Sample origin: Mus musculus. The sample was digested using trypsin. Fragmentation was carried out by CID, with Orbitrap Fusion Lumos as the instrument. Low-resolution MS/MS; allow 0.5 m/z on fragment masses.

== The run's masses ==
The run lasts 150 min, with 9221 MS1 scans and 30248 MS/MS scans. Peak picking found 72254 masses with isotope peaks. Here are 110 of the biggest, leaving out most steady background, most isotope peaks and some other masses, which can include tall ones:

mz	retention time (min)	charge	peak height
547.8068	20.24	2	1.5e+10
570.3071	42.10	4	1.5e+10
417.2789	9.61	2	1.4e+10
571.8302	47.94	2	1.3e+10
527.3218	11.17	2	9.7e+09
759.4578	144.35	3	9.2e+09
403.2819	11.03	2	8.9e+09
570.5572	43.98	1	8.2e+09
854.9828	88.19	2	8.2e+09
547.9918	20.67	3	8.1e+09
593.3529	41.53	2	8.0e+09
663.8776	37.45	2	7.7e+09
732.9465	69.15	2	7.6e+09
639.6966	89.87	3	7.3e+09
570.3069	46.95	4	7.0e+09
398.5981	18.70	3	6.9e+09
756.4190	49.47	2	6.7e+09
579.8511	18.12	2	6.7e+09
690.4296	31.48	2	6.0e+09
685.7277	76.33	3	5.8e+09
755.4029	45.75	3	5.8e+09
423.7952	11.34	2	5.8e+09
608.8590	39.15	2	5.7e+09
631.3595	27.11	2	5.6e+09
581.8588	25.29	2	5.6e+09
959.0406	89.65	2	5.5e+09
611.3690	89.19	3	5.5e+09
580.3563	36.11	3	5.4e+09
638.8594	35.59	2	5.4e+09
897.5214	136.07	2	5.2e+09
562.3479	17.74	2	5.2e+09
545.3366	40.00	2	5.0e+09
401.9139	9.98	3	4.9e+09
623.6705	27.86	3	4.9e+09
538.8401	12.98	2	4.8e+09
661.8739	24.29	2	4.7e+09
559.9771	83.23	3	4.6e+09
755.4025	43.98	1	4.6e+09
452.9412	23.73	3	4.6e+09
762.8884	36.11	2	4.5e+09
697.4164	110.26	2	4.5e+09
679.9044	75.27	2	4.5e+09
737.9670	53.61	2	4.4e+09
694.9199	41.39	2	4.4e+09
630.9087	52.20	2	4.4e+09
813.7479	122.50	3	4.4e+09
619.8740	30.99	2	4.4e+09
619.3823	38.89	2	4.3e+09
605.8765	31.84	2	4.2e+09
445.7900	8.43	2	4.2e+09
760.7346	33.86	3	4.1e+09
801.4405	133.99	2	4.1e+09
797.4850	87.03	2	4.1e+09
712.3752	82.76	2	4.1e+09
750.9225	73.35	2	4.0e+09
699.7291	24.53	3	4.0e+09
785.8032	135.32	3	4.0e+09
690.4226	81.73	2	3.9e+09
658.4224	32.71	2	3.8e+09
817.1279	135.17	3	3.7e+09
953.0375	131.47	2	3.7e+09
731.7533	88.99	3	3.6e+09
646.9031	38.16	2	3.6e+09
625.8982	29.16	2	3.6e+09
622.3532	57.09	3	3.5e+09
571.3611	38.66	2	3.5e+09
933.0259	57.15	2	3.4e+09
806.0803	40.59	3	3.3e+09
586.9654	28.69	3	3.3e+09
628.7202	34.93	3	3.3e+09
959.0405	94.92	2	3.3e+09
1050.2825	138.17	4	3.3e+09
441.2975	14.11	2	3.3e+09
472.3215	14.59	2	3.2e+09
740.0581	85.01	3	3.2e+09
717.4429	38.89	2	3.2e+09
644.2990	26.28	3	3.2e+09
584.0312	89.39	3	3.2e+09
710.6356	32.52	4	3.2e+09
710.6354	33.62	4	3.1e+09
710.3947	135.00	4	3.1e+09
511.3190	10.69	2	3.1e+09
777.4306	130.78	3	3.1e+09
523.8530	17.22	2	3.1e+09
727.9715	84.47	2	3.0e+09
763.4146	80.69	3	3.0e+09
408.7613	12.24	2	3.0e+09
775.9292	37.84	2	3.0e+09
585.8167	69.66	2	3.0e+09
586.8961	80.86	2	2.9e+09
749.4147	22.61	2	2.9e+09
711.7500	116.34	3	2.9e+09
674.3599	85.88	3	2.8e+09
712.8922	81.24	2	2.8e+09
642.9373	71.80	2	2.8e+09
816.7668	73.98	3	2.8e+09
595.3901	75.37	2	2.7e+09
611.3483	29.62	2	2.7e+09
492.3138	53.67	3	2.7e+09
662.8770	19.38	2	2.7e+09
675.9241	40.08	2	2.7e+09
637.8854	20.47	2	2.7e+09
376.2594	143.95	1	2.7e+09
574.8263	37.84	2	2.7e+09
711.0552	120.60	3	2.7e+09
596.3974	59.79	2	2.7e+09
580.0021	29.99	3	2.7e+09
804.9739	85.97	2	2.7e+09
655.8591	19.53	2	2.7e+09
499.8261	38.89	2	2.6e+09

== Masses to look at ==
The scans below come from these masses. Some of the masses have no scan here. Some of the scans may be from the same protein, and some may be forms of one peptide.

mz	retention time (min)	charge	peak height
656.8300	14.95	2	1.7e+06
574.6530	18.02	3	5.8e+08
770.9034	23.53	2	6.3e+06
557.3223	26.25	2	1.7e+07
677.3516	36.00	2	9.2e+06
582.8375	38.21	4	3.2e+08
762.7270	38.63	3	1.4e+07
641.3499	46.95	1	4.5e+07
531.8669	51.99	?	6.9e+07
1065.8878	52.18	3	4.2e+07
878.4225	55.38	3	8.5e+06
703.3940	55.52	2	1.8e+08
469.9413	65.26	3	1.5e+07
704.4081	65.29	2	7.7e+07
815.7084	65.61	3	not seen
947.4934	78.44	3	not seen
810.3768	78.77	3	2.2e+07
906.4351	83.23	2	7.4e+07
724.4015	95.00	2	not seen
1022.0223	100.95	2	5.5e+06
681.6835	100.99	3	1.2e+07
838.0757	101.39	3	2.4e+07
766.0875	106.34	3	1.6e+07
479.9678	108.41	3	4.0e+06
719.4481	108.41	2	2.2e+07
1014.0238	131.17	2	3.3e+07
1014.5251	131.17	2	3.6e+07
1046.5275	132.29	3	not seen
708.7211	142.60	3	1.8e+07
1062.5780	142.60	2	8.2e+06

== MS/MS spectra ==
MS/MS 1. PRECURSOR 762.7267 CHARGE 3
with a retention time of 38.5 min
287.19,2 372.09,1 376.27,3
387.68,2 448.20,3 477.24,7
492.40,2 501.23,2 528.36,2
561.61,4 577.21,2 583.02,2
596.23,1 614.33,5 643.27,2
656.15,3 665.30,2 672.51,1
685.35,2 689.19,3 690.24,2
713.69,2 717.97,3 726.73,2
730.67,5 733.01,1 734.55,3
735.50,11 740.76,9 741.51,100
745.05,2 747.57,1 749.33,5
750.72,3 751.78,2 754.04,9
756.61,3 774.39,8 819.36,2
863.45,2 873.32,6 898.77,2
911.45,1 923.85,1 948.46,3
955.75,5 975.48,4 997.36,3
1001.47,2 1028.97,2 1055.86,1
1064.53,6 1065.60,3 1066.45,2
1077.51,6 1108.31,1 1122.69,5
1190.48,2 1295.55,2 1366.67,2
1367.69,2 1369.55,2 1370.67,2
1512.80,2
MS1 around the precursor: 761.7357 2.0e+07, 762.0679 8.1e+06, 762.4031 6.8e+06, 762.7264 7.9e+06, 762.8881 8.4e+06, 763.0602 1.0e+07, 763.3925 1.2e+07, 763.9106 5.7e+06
Fragment annotation: y1 +K[TMT6plex] = 376.27, y2 +T = 477.24, y3 +H = 614.33, y4 +C[Carbamidomethyl] = 774.39, y5 +V = 873.32, y7^2+ +YQ = 583.02, b5 = 749.33, b7 +PE = 975.48, b8 +F = 1122.69, b9^2+ +Y = 643.27
Assignment: [TMT6plex]-M[Oxidation]LASTPEFYQVC[Carbamidomethyl]HTK[TMT6plex], high
Source protein: Actin-related protein 3 (Actr3, Q99JY9)

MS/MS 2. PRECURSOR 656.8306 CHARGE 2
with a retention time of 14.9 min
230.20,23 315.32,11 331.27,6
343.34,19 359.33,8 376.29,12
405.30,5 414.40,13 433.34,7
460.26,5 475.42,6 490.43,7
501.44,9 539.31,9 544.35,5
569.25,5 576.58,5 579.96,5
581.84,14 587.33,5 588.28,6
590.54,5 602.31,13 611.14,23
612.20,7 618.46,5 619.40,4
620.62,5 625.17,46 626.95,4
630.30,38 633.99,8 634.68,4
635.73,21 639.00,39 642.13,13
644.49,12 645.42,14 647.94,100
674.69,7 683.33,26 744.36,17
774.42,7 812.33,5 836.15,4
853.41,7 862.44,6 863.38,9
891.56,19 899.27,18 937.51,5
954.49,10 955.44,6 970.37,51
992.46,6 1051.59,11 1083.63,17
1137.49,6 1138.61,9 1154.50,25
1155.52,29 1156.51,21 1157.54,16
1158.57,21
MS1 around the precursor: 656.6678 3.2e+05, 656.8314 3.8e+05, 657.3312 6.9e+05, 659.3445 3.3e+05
Fragment annotation: y4 = 569.25, y5 +N = 683.33, y6 +E = 812.33, y7 +S = 899.27, y8 +A = 970.37, b1 +[TMT6plex]-I = 343.34, b2 +A = 414.40, b3 +S = 501.44, b4 +E = 630.30, b5 +N = 744.36, b6 +F = 891.56, b7 +C[Carbamidomethyl] = 1051.59, b8 +S = 1138.61, y3-17 = 405.30, a1 = 315.32, precursor-18^2+ = 647.94
Assignment: [TMT6plex]-IASENFC[Carbamidomethyl]SR, high
Source protein: Serine hydroxymethyltransferase, mitochondrial (Shmt2, Q9CZN7)

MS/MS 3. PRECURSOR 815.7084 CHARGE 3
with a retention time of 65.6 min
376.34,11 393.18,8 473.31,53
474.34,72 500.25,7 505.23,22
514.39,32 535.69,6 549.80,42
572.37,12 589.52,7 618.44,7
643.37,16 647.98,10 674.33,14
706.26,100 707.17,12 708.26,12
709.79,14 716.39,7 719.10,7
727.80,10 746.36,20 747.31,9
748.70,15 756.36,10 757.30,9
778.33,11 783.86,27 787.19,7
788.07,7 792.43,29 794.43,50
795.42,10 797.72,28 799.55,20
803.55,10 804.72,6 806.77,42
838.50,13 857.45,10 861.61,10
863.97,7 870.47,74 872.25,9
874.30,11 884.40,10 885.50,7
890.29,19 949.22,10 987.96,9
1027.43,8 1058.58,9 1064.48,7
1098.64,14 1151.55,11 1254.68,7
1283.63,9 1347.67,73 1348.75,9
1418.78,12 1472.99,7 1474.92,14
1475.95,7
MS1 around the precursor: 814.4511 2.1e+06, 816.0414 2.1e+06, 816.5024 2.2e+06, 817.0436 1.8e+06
Fragment annotation: y4 = 572.37, y8 = 1064.48, y9 +S = 1151.55, y11 +PV = 1347.67, y11^2+ = 674.33, y12 +A = 1418.78, y12^2+ = 709.79, y13^2+ +H = 778.33, y15^2+ +PS = 870.47, b4 = 706.26, b5 +P = 803.55, b6 +S = 890.29, b7 +H = 1027.43, b7^2+ = 514.39, b8 +A = 1098.64, b8^2+ = 549.80, b10^2+ +PV = 647.98, b12^2+ +SD = 748.70, b14^2+ +MV = 863.97, y15-18^2+ = 861.61, b9-18^2+ = 589.52, b4 M+1 = 707.17, b5 M+1 = 804.72, y11 M+1 = 1348.75
Assignment: [TMT6plex]-EMTDPSHAPVSDMVM[Oxidation]FSYR, fairly high
Source protein: Bifunctional polynucleotide phosphatase/kinase (Pnkp, Q9JLV6)

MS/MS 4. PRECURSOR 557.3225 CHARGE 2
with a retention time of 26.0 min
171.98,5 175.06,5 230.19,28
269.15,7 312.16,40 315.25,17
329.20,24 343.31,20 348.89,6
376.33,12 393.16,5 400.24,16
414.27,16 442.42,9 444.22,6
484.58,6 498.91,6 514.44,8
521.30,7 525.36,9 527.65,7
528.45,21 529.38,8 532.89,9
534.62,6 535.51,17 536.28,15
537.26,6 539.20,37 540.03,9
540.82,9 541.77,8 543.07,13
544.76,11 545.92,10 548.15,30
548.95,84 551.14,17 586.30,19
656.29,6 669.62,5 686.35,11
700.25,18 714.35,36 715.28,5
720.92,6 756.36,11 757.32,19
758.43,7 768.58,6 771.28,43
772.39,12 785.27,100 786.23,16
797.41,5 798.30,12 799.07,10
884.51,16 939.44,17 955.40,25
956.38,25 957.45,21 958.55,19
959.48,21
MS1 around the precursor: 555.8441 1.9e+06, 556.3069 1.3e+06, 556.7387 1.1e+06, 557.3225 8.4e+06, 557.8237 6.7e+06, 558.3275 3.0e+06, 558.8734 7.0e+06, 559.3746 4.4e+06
Fragment annotation: y1 +R = 175.06, y3 +PG = 329.20, y4 +A = 400.24, y5 +W = 586.30, y6 +N = 700.25, y7 +A = 771.28, b1 +[TMT6plex]-L = 343.31, b2 +A = 414.27, b3 +N = 528.45, b4 +W = 714.35, b5 +A = 785.27, b7 +PG = 939.44, y3-17 = 312.16, b5-17 = 768.58, a1 = 315.25, precursor-18^2+ = 548.15, b3 M+1 = 529.38, b4 M+1 = 715.28, y7 M+1 = 772.39, b5 M+1 = 786.23
Assignment: [TMT6plex]-LANWAPGR, high
Source protein: Bifunctional polynucleotide phosphatase/kinase (Pnkp, Q9JLV6)

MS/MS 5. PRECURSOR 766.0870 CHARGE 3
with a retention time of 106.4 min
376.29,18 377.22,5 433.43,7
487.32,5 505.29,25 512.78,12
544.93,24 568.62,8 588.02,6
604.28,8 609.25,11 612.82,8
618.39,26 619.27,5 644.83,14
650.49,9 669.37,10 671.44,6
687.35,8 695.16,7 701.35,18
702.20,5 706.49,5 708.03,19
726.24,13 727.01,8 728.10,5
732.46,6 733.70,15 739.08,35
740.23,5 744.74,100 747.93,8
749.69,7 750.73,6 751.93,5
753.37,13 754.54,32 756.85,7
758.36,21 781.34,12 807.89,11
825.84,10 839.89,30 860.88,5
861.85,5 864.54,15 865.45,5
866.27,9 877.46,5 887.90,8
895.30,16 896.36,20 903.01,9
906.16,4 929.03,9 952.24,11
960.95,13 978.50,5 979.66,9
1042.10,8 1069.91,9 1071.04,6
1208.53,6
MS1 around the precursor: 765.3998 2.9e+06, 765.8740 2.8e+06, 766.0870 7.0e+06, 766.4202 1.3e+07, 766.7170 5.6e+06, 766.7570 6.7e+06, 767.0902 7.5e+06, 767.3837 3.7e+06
Fragment annotation: y1 +K[TMT6plex] = 376.29, y2 +E = 505.29, y3 +L = 618.39, y4 +Y = 781.34, y8 = 1208.53, b7^2+ = 544.93, b8^2+ +E = 609.25, b9^2+ +A = 644.83, b10^2+ +L = 701.35, b11^2+ +N = 758.36, b12^2+ +Y = 839.89, b13^2+ +L = 896.36, b14^2+ +E = 960.95, y5-18 = 877.46, y1 M+1 = 377.22, y3 M+1 = 619.27
Assignment: [TMT6plex]-RLPVM[Oxidation]MDEALNYLEK[TMT6plex], low / [TMT6plex]-RLPVMM[Oxidation]DEALNYLEK[TMT6plex], low
The doubt is over which residue is modified.
Source protein: Dolichyl-phosphate beta-glucosyltransferase (Alg5, Q9DB25)

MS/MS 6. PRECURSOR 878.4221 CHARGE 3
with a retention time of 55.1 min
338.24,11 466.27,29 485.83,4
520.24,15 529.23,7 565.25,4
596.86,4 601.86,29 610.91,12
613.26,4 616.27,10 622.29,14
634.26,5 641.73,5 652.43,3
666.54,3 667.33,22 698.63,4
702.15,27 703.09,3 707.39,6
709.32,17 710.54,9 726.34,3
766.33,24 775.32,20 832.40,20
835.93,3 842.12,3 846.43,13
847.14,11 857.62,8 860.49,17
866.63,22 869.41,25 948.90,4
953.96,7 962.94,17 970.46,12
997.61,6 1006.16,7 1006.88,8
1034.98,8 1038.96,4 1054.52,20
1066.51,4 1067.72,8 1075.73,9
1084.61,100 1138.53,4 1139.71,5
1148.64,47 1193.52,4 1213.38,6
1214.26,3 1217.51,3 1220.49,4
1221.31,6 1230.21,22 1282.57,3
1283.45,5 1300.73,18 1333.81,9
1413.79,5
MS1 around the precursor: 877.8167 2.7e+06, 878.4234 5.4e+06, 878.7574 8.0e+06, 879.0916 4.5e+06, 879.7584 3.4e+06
Fragment annotation: y2 +YR = 338.24, y3 +Q = 466.27, y4 +V = 565.25, y5 +G = 622.29, y6 +S = 709.32, y7 +C[Carbamidomethyl] = 869.41, y10 +ENT = 1213.38, y11 +S = 1300.73, y12 +L = 1413.79, y12^2+ = 707.39, b3 +[TMT6plex]-HFV = 613.26, b4 +I = 726.34, b8 = 1220.49, b8^2+ = 610.91, b9 +L = 1333.81, b9^2+ = 667.33, b11^2+ +SE = 775.32, b14^2+ +NTC[Carbamidomethyl] = 962.94, b15^2+ +S = 1006.88, b16^2+ +G = 1034.98, b18^2+ +VQ = 1148.64, b19^2+ +Y = 1230.21, y9-18 = 1066.51, y11-18 = 1282.57, b10-18^2+ = 702.15, b15-18^2+ = 997.61, b17-18^2+ = 1075.73, b18-18^2+ = 1139.71, y14^2+ or b12^2+ = 832.40, y8 or b6 = 970.46, y9 or b17^2+ = 1084.61, y10 M+1 = 1214.26
Assignment: [TMT6plex]-HFVIEDSYLSENTC[Carbamidomethyl]SGVQYR, high
Source protein: Rab proteins geranylgeranyltransferase component A 1 (Chm, Q9QXG2)

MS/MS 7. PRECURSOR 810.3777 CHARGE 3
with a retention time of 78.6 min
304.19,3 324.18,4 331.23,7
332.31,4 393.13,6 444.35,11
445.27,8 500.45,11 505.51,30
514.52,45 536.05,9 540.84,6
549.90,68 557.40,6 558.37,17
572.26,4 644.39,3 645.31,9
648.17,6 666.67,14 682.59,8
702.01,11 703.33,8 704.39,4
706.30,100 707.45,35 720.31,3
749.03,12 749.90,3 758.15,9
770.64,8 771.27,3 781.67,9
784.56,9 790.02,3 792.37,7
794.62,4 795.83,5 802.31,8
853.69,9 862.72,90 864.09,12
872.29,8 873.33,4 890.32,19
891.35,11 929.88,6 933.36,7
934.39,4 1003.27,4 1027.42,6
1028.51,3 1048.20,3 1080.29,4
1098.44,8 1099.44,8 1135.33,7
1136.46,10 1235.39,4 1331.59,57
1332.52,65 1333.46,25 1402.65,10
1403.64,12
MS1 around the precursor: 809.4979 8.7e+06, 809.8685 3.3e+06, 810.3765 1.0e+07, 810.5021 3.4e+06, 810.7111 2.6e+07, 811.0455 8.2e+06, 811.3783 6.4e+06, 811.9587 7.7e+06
Relative to scan 3, the neutral mass is about 15.99 Da lighter. Recurring here: scan 3's b6, b7, b7^2+, b8, b8^2+, b12^2+, b14^2+ and y4. Shifted by that mass, divided by the ion's charge: scan 3's y9 to 1135.33, y11 to 1331.59, y11^2+ to 666.67, y12 to 1402.65, y12^2+ to 702.01.
Fragment annotation: y4 = 572.26, y5 +M = 703.33, y6 +V = 802.31, y7 +M = 933.36, y9 +SD = 1135.33, y11 +PV = 1331.59, y11^2+ = 666.67, y12 +A = 1402.65, y12^2+ = 702.01, y13^2+ +H = 770.64, y15^2+ +PS = 862.72, b4 = 706.30, b6 +PS = 890.32, b7 +H = 1027.42, b7^2+ = 514.52, b8 +A = 1098.44, b8^2+ = 549.90, b12^2+ = 749.03, b14^2+ +MV = 864.09, b16^2+ +MF = 1003.27, b6-18 = 872.29, b11-18^2+ = 682.59, a1 = 331.23, y5 M+1 = 704.39, b4 M+1 = 707.45, b6-18 M+1 = 873.33, b6 M+1 = 891.35, y7 M+1 = 934.39, b7 M+1 = 1028.51
Assignment: [TMT6plex]-EMTDPSHAPVSDMVMFSYR, high
Source protein: Bifunctional polynucleotide phosphatase/kinase (Pnkp, Q9JLV6)

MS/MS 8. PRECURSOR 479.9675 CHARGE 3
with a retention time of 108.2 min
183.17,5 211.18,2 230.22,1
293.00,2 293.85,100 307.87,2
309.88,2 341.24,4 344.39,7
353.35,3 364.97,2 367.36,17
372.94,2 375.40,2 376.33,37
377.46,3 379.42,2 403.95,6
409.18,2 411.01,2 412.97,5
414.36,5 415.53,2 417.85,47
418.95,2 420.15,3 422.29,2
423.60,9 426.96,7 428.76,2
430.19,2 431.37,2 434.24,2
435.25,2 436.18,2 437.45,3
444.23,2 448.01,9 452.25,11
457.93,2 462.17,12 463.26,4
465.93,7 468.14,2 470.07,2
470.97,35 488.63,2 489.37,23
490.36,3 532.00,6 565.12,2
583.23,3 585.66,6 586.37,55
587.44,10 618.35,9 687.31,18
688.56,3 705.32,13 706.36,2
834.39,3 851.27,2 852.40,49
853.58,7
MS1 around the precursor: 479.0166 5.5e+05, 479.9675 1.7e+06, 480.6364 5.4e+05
Fragment annotation: y1 +K[TMT6plex] = 376.33, y2 +I = 489.37, y3 +P = 586.37, y3^2+ = 293.85, y4^2+ +F = 367.36, b3 +[TMT6plex]-QLF = 618.35, b4 +S = 705.32, b4^2+ = 353.35, b5 +F = 852.40, b4-18 = 687.31, b5-18 = 834.39, b5-18^2+ = 417.85, y1 M+1 = 377.46, y2 M+1 = 490.36, y3 M+1 = 587.44, b4 M+1 = 706.36, b5 M+1 = 853.58
Assignment: [TMT6plex]-QLFSFPIK[TMT6plex], high
Source protein: CCR4-NOT transcription complex subunit 1 (Cnot1, Q6ZQ08)

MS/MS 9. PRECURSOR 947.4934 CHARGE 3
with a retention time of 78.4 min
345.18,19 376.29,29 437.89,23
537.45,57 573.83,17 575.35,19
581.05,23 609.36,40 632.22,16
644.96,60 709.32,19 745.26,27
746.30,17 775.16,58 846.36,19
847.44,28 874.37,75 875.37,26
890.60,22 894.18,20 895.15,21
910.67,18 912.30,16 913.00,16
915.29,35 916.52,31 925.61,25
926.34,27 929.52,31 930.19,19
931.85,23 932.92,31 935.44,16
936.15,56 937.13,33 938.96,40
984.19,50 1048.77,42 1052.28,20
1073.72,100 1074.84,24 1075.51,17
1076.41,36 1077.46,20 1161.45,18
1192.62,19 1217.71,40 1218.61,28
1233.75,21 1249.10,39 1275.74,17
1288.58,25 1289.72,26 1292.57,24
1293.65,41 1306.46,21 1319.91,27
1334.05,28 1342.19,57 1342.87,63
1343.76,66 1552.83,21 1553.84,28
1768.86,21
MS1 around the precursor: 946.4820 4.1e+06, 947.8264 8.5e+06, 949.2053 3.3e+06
Fragment annotation: y1 +K[TMT6plex] = 376.29, y3 +NK[TMT6plex] = 847.44, y5 +PE = 1073.72, y5^2+ = 537.45, y6^2+ +S = 581.05, y7 +G = 1217.71, y7^2+ = 609.36, y8 +A = 1288.58, y8^2+ = 644.96, y9^2+ +E = 709.32, y10^2+ +M = 775.16, y14^2+ = 984.19, y15^2+ +E = 1048.77, y19^2+ = 1249.10, b1 +[TMT6plex]-D = 345.18, b4 +LSS = 632.22, b5 +L = 745.26, b6 +E = 874.37, b6^2+ = 437.89, b8 +AM = 1076.41, b10 +SE = 1292.57, b12 +ME = 1552.83, b16^2+ = 932.92, a6 = 846.36, b5 M+1 = 746.30, b6 M+1 = 875.37, y5 M+1 = 1074.84, b8 M+1 = 1077.46, y7 M+1 = 1218.61
Assignment: [TMT6plex]-DLSSLEAMSEMEAGSPENK[TMT6plex]K[TMT6plex], high
Source protein: Terminal uridylyltransferase 7 (Tut7, Q5BLK4)

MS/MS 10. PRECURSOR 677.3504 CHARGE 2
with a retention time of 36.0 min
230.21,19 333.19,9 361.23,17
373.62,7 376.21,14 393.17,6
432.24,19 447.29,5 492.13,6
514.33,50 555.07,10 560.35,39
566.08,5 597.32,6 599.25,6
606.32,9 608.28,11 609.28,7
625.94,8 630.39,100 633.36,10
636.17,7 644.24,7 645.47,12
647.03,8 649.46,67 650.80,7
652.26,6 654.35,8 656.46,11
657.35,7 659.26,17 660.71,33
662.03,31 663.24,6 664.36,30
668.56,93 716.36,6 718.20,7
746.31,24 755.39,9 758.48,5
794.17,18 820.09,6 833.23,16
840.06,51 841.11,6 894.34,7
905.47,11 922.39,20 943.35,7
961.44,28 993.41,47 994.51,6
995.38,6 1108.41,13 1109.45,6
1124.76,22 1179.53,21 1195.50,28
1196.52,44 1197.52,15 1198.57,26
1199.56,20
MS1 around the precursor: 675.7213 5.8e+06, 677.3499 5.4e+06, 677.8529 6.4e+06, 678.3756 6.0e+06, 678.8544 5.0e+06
Fragment annotation: y3 +FAR = 393.17, y5 +SQ = 608.28, y7 +QW = 922.39, y8 +A = 993.41, b1 +[TMT6plex]-M = 361.23, b2 +A = 432.24, b3 +Q = 560.35, b4 +W = 746.31, b5 +S = 833.23, b6 +Q = 961.44, b7 +F = 1108.41, b8 +A = 1179.53, y3-17 = 376.21, y7-17 = 905.47, b6-18 = 943.35, a1 = 333.19, precursor-18^2+ = 668.56, y8 M+1 = 994.51, b7 M+1 = 1109.45
Assignment: [TMT6plex]-MAQWSQFAR, high
Source protein: Carboxylesterase 3B (Ces3b, Q8VCU1) (or a close relative)

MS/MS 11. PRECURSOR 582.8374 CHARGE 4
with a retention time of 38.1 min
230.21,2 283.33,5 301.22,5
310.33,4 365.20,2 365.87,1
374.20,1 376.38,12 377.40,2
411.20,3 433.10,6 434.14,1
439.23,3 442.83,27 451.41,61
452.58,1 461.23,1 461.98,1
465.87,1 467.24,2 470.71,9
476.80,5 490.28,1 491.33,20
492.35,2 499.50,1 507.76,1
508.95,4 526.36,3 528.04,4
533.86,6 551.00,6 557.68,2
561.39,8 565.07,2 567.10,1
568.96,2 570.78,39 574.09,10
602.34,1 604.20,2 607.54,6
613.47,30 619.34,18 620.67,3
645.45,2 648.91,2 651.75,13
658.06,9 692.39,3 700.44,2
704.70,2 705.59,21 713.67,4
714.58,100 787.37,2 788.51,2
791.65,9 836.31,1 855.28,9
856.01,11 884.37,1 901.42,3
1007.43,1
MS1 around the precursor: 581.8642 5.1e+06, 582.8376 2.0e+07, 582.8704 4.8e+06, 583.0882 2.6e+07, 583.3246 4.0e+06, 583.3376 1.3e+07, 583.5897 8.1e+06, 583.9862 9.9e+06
Fragment annotation: none
Assignment: no peptide assigned

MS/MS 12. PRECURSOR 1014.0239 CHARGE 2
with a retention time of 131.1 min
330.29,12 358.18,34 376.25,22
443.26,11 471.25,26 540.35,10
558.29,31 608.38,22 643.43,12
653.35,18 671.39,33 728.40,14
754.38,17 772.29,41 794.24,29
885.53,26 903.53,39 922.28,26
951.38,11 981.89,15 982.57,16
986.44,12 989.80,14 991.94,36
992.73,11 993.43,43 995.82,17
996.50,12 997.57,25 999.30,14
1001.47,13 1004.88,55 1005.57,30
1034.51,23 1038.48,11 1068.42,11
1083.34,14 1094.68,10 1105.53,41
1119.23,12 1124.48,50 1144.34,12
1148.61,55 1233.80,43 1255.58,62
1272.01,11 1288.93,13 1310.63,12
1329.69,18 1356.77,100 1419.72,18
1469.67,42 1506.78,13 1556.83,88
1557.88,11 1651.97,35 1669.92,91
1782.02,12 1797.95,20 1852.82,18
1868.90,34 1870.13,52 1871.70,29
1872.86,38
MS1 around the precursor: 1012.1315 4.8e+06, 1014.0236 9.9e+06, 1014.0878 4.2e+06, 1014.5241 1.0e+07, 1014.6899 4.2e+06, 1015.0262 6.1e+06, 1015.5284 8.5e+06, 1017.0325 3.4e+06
Compared with scan 10, the neutral mass is about 673.35 Da heavier. Shared peaks include that scan's y5, y7 and y8. Moved by the same mass: scan 10's b1 to 1034.51 (b7 here), b2 to 1105.53 (b8 here), b3 to 1233.80 (b9 here), b4 to 1419.72 (b10 here), b5 to 1506.78 (b11 here).
Fragment annotation: y5 = 608.38, y6 +W = 794.24, y7 +Q = 922.28, y8 +A = 993.43, y9 +M = 1124.48, y10 +M = 1255.58, y11 +T = 1356.77, y12 +L = 1469.67, y13 +S = 1556.83, y14 +L = 1669.92, b1 +[TMT6plex]-Q = 358.18, b2 +L = 471.25, b3 +S = 558.29, b4 +L = 671.39, b5 +T = 772.29, b6 +M = 903.53, b7 +M = 1034.51, b8 +A = 1105.53, b9 +Q = 1233.80, b10 +W = 1419.72, b11 +S = 1506.78, b13 +QF = 1782.02, b14 +A = 1852.82, y3-17 = 376.25, b3-18 = 540.35, b4-18 = 653.35, b5-18 = 754.38, b6-18 = 885.53, a1 = 330.29, a2 = 443.26, a4 = 643.43, precursor-18^2+ = 1004.88, y13 M+1 = 1557.88
Assignment: [TMT6plex]-QLSLTMMAQWSQFAR, high
Source protein: Carboxylesterase 3B (Ces3b, Q8VCU1) (or a close relative)

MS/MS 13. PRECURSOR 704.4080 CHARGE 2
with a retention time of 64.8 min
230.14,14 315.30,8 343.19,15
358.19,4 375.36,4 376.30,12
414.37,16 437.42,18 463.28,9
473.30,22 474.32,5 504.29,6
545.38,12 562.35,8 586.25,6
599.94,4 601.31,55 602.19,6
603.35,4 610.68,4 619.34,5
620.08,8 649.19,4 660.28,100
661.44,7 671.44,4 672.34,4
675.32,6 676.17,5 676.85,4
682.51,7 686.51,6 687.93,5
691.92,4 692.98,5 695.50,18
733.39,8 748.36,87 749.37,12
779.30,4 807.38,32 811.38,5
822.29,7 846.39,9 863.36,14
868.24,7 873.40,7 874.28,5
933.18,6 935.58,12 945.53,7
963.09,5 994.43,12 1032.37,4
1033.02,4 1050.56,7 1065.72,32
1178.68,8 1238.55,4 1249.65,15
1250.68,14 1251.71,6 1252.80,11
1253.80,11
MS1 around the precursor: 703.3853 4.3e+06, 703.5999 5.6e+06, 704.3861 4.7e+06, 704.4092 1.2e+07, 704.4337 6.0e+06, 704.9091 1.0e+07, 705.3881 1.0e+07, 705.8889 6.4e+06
Fragment annotation: y1 +K[TMT6plex] = 376.30, y3 +GA = 504.29, y4 +P = 601.31, y5 +F = 748.36, y6 +D = 863.36, y7 +M = 994.43, y8 +A = 1065.72, b1 +[TMT6plex]-I = 343.19, b2 +A = 414.37, b3 +M = 545.38, b4 +D = 660.28, b5 +F = 807.38, b8 +PGA = 1032.37, y1-18 = 358.19, y6-17 = 846.39, a1 = 315.30, precursor-18^2+ = 695.50, y4 M+1 = 602.19, b4 M+1 = 661.44, y5 M+1 = 749.37
Assignment: [TMT6plex]-IAMDFPGAK[TMT6plex], high
Source protein: Aminomethyltransferase, mitochondrial (Amt, Q8CFA2)

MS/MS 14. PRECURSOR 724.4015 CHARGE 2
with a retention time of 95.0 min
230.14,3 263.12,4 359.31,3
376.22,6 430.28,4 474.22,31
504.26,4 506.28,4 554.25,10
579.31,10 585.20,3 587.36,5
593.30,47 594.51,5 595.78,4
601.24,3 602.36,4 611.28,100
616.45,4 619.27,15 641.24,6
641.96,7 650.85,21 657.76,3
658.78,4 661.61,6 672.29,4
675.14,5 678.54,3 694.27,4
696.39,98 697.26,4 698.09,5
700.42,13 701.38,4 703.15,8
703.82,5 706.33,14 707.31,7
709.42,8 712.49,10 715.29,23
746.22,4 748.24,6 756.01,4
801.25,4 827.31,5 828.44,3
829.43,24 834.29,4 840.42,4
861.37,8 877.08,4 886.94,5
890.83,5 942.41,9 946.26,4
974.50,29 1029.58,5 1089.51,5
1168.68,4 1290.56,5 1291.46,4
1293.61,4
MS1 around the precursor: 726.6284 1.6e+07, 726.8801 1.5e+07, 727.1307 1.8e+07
Fragment annotation: y2 +PF = 263.12, y4 +SR = 506.28, y5 +I = 619.27, y6 +E = 748.24, y7 +L = 861.37, y8 +L = 974.50, y9 +D = 1089.51, b2 +[TMT6plex]-ED = 474.22, b3 +L = 587.36, b4 +L = 700.42, b5 +E = 829.43, b6 +I = 942.41, b7 +S = 1029.58, b8^2+ +R = 593.30, y5-18 = 601.24, y5-17 = 602.36, a4 = 672.29, precursor-18^2+ = 715.29, b4 M+1 = 701.38
Assignment: [TMT6plex]-EDLLEISRPF, high
Source protein: Carboxylesterase 3B (Ces3b, Q8VCU1)

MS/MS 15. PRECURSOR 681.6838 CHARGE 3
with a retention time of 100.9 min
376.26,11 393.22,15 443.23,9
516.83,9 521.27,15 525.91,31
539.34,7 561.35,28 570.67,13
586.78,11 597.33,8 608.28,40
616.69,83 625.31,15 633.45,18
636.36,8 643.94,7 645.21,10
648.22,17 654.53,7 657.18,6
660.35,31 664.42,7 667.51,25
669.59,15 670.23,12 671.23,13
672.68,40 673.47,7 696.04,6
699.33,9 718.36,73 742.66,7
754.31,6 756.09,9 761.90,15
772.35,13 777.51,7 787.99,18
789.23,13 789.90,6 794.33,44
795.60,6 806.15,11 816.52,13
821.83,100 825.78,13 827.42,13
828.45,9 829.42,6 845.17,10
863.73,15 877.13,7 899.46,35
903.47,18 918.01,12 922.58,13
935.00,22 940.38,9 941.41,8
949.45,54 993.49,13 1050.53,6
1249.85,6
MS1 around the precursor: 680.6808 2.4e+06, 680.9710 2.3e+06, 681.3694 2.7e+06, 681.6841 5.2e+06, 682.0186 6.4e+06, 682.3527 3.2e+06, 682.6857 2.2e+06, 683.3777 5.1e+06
Compared with scan 12, this peptide measures about 16.00 Da heavier. The peaks in common include scan 12's b5, b6, y5, y6 and y8. Moved by the same mass: that scan's b7 to 1050.53.
Fragment annotation: y3 +FAR = 393.22, y4 +Q = 521.27, y5 +S = 608.28, y6 +W = 794.33, y8 +AQ = 993.49, y9^2+ +M[Oxidation] = 570.67, y10^2+ +M = 636.36, b5 = 772.35, b6 +M = 903.47, b7 +M[Oxidation] = 1050.53, b7^2+ = 525.91, b8^2+ +A = 561.35, b9^2+ +Q = 625.31, b10^2+ +W = 718.36, b11^2+ +S = 761.90, b12^2+ +Q = 825.78, b13^2+ +F = 899.46, b14^2+ +A = 935.00, b7-18^2+ = 516.83
Assignment: [TMT6plex]-QLSLTMM[Oxidation]AQWSQFAR, fairly high
Source protein: Carboxylesterase 3B (Ces3b, Q8VCU1) (or a close relative)

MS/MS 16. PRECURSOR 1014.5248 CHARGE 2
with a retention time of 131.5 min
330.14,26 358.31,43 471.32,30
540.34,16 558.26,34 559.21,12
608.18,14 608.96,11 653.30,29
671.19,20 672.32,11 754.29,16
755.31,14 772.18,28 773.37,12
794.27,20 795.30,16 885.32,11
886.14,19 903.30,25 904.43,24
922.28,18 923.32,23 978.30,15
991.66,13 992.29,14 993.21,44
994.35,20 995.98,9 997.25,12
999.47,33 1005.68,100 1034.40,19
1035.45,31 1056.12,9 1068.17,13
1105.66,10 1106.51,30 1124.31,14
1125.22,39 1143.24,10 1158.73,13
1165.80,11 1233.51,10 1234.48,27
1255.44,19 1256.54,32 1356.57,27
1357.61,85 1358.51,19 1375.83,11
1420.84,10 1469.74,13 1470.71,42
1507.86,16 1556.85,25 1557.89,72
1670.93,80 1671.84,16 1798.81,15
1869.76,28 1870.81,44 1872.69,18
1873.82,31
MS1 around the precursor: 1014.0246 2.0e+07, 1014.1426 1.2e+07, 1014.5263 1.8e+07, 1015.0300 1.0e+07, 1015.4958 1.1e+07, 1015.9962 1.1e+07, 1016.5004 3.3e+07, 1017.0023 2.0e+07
Fragment annotation: y5 = 608.18, y6 +W = 794.27, y7 +Q = 922.28, y8 +A = 993.21, y9 +M = 1124.31, y10 +M = 1255.44, y11 +T = 1356.57, y12 +L = 1469.74, y13 +S = 1556.85, b1 +[TMT6plex]-Q = 358.31, b2 +L = 471.32, b3 +S = 558.26, b4 +L = 671.19, b5 +T = 772.18, b6 +M = 903.30, b7 +M = 1034.40, b8 +A = 1105.66, b9 +Q = 1233.51, y9-18 = 1106.51, b3-18 = 540.34, b4-18 = 653.30, b5-18 = 754.29, b6-18 = 885.32, a1 = 330.14, b3 M+1 = 559.21, b4 M+1 = 672.32, b5 M+1 = 773.37, y8 M+1 = 994.35
Assignment: [TMT6plex]-QLSLTMMAQWSQFAR with an M+1 precursor, medium / [TMT6plex]-QLSLTMMAQ[Deamidated]WSQFAR, very low
The 1 Da shift has two readings: isotope or deamidation.
Source protein: Carboxylesterase 3B (Ces3b, Q8VCU1) (or a close relative)

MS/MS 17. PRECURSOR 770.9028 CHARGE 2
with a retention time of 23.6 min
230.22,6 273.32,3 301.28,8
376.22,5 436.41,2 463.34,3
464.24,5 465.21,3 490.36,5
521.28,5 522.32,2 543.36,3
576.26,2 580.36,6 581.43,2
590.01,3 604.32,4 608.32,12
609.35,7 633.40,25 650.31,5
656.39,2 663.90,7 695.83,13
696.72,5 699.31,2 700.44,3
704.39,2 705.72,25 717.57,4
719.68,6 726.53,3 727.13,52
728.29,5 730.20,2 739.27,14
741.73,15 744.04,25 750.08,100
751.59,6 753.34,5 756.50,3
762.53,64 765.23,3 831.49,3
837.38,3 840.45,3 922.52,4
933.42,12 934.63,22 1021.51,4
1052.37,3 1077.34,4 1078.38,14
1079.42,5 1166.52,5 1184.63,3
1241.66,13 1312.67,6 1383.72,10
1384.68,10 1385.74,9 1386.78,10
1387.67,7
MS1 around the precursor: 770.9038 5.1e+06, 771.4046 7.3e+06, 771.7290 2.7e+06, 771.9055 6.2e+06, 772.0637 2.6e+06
Fragment annotation: y1 +K[TMT6plex] = 376.22, y2 +N = 490.36, y3 +C[Carbamidomethyl] = 650.31, y5 +PW = 933.42, b1 +[TMT6plex]-A = 301.28, b2 +Y = 464.24, b3 +G = 521.28, b4 +S = 608.32, y3-17 = 633.40, a1 = 273.32, a2 = 436.41, a4 = 580.36
Assignment: [TMT6plex]-AYGSPWC[Carbamidomethyl]NK[TMT6plex], high
Source protein: CCR4-NOT transcription complex subunit 1 (Cnot1, Q6ZQ08)

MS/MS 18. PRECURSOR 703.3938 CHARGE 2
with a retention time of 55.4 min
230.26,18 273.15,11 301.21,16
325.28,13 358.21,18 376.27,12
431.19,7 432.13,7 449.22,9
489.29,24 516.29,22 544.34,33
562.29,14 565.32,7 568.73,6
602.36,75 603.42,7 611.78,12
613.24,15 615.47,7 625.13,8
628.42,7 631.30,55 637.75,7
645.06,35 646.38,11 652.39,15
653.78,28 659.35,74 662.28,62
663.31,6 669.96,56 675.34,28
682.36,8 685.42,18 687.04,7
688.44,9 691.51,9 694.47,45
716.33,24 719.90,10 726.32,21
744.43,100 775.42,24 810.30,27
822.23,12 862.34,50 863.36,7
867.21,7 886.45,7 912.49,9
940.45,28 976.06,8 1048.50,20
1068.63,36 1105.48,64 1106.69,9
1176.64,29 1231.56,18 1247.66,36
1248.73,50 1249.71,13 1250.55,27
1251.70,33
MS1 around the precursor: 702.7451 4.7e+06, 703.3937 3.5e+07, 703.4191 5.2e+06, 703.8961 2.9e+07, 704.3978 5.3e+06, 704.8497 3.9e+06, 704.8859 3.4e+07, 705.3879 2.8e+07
Fragment annotation: y4 = 565.32, y5 +P = 662.28, y6 +L = 775.42, y7 +S = 862.34, y8 +W = 1048.50, y9 +G = 1105.48, b1 +[TMT6plex]-A = 301.21, b2 +G = 358.21, b3 +W = 544.34, b4 +S = 631.30, b5 +L = 744.43, b7 +PV = 940.45, b8 +Q = 1068.63, b9 +Y = 1231.56, y3-17 = 449.22, b4-18 = 613.24, b5-18 = 726.32, a1 = 273.15, a3 = 516.29, a7 = 912.49, precursor-18^2+ = 694.47, y5 M+1 = 663.31, y7 M+1 = 863.36
Assignment: [TMT6plex]-AGWSLPVQYR, high
Source protein: Aminomethyltransferase, mitochondrial (Amt, Q8CFA2)

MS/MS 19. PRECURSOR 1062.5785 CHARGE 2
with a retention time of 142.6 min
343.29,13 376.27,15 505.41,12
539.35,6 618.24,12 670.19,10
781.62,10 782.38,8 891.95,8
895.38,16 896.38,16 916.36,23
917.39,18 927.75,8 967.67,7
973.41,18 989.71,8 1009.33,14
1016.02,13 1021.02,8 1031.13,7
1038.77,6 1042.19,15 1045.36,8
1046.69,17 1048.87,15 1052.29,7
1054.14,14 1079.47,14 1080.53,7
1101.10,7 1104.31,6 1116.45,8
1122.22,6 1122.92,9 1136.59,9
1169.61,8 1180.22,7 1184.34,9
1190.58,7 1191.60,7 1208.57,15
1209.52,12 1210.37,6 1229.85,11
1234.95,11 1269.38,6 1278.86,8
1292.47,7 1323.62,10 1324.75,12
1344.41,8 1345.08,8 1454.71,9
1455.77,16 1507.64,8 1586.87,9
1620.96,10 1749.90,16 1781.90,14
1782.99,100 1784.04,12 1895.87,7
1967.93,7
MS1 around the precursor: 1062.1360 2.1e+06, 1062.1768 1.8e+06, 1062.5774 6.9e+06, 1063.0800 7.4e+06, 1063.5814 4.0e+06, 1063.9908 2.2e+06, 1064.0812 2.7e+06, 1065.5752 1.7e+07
Fragment annotation: y1 +K[TMT6plex] = 376.27, y2 +E = 505.41, y3 +L = 618.24, y4 +Y = 781.62, y5 +N = 895.38, y7 +AL = 1079.47, y8 +E = 1208.57, y9 +D = 1323.62, y10 +M = 1454.71, y13 +PVM = 1781.90, y13^2+ = 891.95, b1 +[TMT6plex]-L = 343.29, b3 +PV = 539.35, b4 +M = 670.19, b6 +MD = 916.36, b7 +E = 1045.36, b8 +A = 1116.45, y8-18 = 1190.58, y7 M+1 = 1080.53, y8 M+1 = 1209.52
Assignment: [TMT6plex]-LPVMMDEALNYLEK[TMT6plex], high
Source protein: Dolichyl-phosphate beta-glucosyltransferase (Alg5, Q9DB25)

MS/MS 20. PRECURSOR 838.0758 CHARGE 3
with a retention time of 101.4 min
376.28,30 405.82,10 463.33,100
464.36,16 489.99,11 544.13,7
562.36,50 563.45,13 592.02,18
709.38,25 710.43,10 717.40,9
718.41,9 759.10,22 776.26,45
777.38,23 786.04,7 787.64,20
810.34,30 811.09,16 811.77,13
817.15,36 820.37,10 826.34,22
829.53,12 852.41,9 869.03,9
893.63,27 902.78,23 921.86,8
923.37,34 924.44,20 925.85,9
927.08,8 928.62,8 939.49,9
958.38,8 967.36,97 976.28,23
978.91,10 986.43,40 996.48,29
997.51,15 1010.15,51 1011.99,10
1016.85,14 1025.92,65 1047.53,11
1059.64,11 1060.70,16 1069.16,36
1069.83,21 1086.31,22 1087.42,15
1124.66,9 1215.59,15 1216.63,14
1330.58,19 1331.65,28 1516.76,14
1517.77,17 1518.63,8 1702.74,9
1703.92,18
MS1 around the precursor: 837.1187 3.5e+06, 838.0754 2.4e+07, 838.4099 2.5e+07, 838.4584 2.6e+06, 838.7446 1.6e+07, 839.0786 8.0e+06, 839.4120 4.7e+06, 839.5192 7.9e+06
Fragment annotation: y1 +K[TMT6plex] = 376.28, y2 +S = 463.33, y3 +V = 562.36, y4 +M[Oxidation] = 709.38, y5 +T = 810.34, y5^2+ = 405.82, y6 +E = 939.49, y7 +G = 996.48, y8^2+ +W = 592.02, y12^2+ = 869.03, b5 = 776.26, b6 +F = 923.37, b7 +Y = 1086.31, b8 +E = 1215.59, b9 +D = 1330.58, b10 +W = 1516.76, b10^2+ = 759.10, b11^2+ +G = 787.64, b12 +E = 1702.74, b13^2+ +T = 902.78, b14^2+ +M[Oxidation] = 976.28, b15^2+ +V = 1025.92, b16^2+ +S = 1069.16, b13-18^2+ = 893.63, y2 M+1 = 464.36, y3 M+1 = 563.45, y4 M+1 = 710.43, b5 M+1 = 777.38, b6 M+1 = 924.44, y7 M+1 = 997.51, b7 M+1 = 1087.42, b8 M+1 = 1216.63
Assignment: [TMT6plex]-GDQFVFYEDWGETM[Oxidation]VSK[TMT6plex], high
Source protein: Acylamino-acid-releasing enzyme (Apeh, Q8R146)

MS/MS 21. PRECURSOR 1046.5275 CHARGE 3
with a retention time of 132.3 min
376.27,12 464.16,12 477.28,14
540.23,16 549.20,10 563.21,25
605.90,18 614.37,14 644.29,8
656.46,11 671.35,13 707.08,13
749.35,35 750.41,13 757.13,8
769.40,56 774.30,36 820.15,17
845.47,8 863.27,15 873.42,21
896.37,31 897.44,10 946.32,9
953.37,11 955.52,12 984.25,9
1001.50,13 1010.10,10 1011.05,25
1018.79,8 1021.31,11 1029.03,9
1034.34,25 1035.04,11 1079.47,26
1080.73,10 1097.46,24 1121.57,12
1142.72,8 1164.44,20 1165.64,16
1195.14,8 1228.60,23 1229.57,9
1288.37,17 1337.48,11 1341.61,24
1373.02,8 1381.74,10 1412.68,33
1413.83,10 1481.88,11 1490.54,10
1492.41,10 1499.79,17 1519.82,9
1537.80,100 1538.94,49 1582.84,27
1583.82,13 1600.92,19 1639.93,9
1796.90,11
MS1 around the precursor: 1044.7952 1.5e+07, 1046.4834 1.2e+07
Compared with scan 1, the neutral mass is about 851.40 Da heavier. Recurring here: scan 1's y1, y2, y3, y4 and y5. Shifted by that mass: scan 1's b5 to 1600.92 (b13 here).
Fragment annotation: y1 +K[TMT6plex] = 376.27, y2 +T = 477.28, y3 +H = 614.37, y4 +C[Carbamidomethyl] = 774.30, y5 +V = 873.42, y6 +Q = 1001.50, y7 +Y = 1164.44, y8^2+ +F = 656.46, y10 +PE = 1537.80, y10^2+ = 769.40, y11^2+ +T = 820.15, y12^2+ +S = 863.27, y13 +A = 1796.90, y14^2+ +L = 955.52, y15^2+ +M = 1021.31, y18^2+ +GGS = 1121.57, y19^2+ +F = 1195.14, y20^2+ +W = 1288.37, y21^2+ +V = 1337.48, b2 +[TMT6plex]-YA = 464.16, b3 +V = 563.21, b4 +W = 749.35, b5 +F = 896.37, b6 +G = 953.37, b8 +GS = 1097.46, b9 +M = 1228.60, b10 +L = 1341.61, b11 +A = 1412.68, b11^2+ = 707.08, b12 +S = 1499.79, b13 +T = 1600.92, b22^2+ = 1381.74, b8-18 = 1079.47, b5 M+1 = 897.44, y7 M+1 = 1165.64, b9 M+1 = 1229.57, b11 M+1 = 1413.83, y10 M+1 = 1538.94
Assignment: [TMT6plex]-YAVWFGGSMLASTPEFYQVC[Carbamidomethyl]HTK[TMT6plex], high
Source protein: Actin-related protein 3 (Actr3, Q99JY9)

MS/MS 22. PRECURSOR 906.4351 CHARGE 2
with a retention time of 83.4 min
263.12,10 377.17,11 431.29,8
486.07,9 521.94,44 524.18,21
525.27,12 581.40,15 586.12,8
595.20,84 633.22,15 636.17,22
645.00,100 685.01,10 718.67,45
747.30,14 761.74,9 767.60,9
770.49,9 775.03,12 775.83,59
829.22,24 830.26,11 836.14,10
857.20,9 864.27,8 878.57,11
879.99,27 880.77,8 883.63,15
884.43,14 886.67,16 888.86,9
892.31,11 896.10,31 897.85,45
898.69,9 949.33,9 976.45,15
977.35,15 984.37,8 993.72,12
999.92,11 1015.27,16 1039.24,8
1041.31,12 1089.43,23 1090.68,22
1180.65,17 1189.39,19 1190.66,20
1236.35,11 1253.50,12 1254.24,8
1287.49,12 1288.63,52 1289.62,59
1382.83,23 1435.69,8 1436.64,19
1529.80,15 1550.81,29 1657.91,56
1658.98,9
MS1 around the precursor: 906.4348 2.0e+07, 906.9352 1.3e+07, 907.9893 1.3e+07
Fragment annotation: y3 +FQH = 431.29, b4 = 633.22, b6 +PV = 829.22, b7 +F = 976.45, b8 +L = 1089.43, precursor-18^2+ = 897.85, b6 M+1 = 830.26
Assignment: [TMT6plex]-DAGC[Carbamidomethyl]PVFLYEFQH, very low
Source protein: Carboxylesterase 3B (Ces3b, Q8VCU1) (or a close relative), if the peptide is right

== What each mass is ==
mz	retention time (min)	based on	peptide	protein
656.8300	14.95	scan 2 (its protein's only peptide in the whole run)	[TMT6plex]-IASENFC[Carbamidomethyl]SR	Shmt2 (rests on one peptide)
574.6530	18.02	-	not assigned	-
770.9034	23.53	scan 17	[TMT6plex]-AYGSPWC[Carbamidomethyl]NK[TMT6plex]	Cnot1
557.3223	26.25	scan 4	[TMT6plex]-LANWAPGR	Pnkp
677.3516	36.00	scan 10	[TMT6plex]-MAQWSQFAR	Ces3b (or a close relative)
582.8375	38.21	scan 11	not assigned	-
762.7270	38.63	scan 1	[TMT6plex]-M[Oxidation]LASTPEFYQVC[Carbamidomethyl]HTK[TMT6plex]	Actr3
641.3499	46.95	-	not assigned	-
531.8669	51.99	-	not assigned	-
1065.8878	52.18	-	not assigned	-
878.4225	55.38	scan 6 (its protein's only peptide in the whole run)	[TMT6plex]-HFVIEDSYLSENTC[Carbamidomethyl]SGVQYR	Chm (rests on one peptide)
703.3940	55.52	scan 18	[TMT6plex]-AGWSLPVQYR	Amt
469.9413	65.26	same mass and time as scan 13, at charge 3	[TMT6plex]-IAMDFPGAK[TMT6plex]	Amt
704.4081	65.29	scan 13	[TMT6plex]-IAMDFPGAK[TMT6plex]	Amt
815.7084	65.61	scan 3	[TMT6plex]-EMTDPSHAPVSDMVM[Oxidation]FSYR	Pnkp
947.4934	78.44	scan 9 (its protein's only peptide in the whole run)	[TMT6plex]-DLSSLEAMSEMEAGSPENK[TMT6plex]K[TMT6plex]	Tut7 (rests on one peptide)
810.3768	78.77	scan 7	[TMT6plex]-EMTDPSHAPVSDMVMFSYR	Pnkp
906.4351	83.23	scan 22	[TMT6plex]-DAGC[Carbamidomethyl]PVFLYEFQH (only a guess)	Ces3b (or a close relative), if the peptide is right
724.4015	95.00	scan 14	[TMT6plex]-EDLLEISRPF	Ces3b
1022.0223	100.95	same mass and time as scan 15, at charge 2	[TMT6plex]-QLSLTMM[Oxidation]AQWSQFAR	Ces3b (or a close relative)
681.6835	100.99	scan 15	[TMT6plex]-QLSLTMM[Oxidation]AQWSQFAR	Ces3b (or a close relative)
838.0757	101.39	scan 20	[TMT6plex]-GDQFVFYEDWGETM[Oxidation]VSK[TMT6plex]	Apeh
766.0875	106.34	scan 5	[TMT6plex]-RLPVM[Oxidation]MDEALNYLEK[TMT6plex] (site uncertain)	Alg5
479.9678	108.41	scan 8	[TMT6plex]-QLFSFPIK[TMT6plex]	Cnot1
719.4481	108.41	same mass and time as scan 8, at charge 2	[TMT6plex]-QLFSFPIK[TMT6plex]	Cnot1
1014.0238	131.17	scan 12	[TMT6plex]-QLSLTMMAQWSQFAR	Ces3b (or a close relative)
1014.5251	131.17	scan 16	[TMT6plex]-QLSLTMMAQWSQFAR with an M+1 precursor (uncertain)	Ces3b (or a close relative)
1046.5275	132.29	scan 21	[TMT6plex]-YAVWFGGSMLASTPEFYQVC[Carbamidomethyl]HTK[TMT6plex]	Actr3
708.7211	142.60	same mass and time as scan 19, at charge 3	[TMT6plex]-LPVMMDEALNYLEK[TMT6plex]	Alg5
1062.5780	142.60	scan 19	[TMT6plex]-LPVMMDEALNYLEK[TMT6plex]	Alg5

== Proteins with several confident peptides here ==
- Scans 1 and 21: 2 peptides of Actin-related protein 3 (Actr3, Q99JY9). These scans cover residues 375-397 of its 418 residues.
- Scans 3, 4 and 7: 2 peptides of Bifunctional polynucleotide phosphatase/kinase (Pnkp, Q9JLV6). These scans cover residues 293-300 and 464-482 of its 522 residues.
- Scans 5 and 19: 2 peptides of Dolichyl-phosphate beta-glucosyltransferase (Alg5, Q9DB25). These scans cover residues 79-93 of its 324 residues.
- Scans 8 and 17: 2 peptides of CCR4-NOT transcription complex subunit 1 (Cnot1, Q6ZQ08). These scans cover residues 471-478 and 1699-1707 of its 2375 residues.
- Scans 10, 12, 14, 15 and 16: 3 peptides of Carboxylesterase 3B (Ces3b, Q8VCU1). These scans cover residues 368-377 and 491-505 of its 571 residues. 2 of the peptides could also come from a close relative. Scan 22 may belong here too.
- Scans 13 and 18: 2 peptides of Aminomethyltransferase, mitochondrial (Amt, Q8CFA2). These scans cover residues 53-62 and 298-306 of its 403 residues.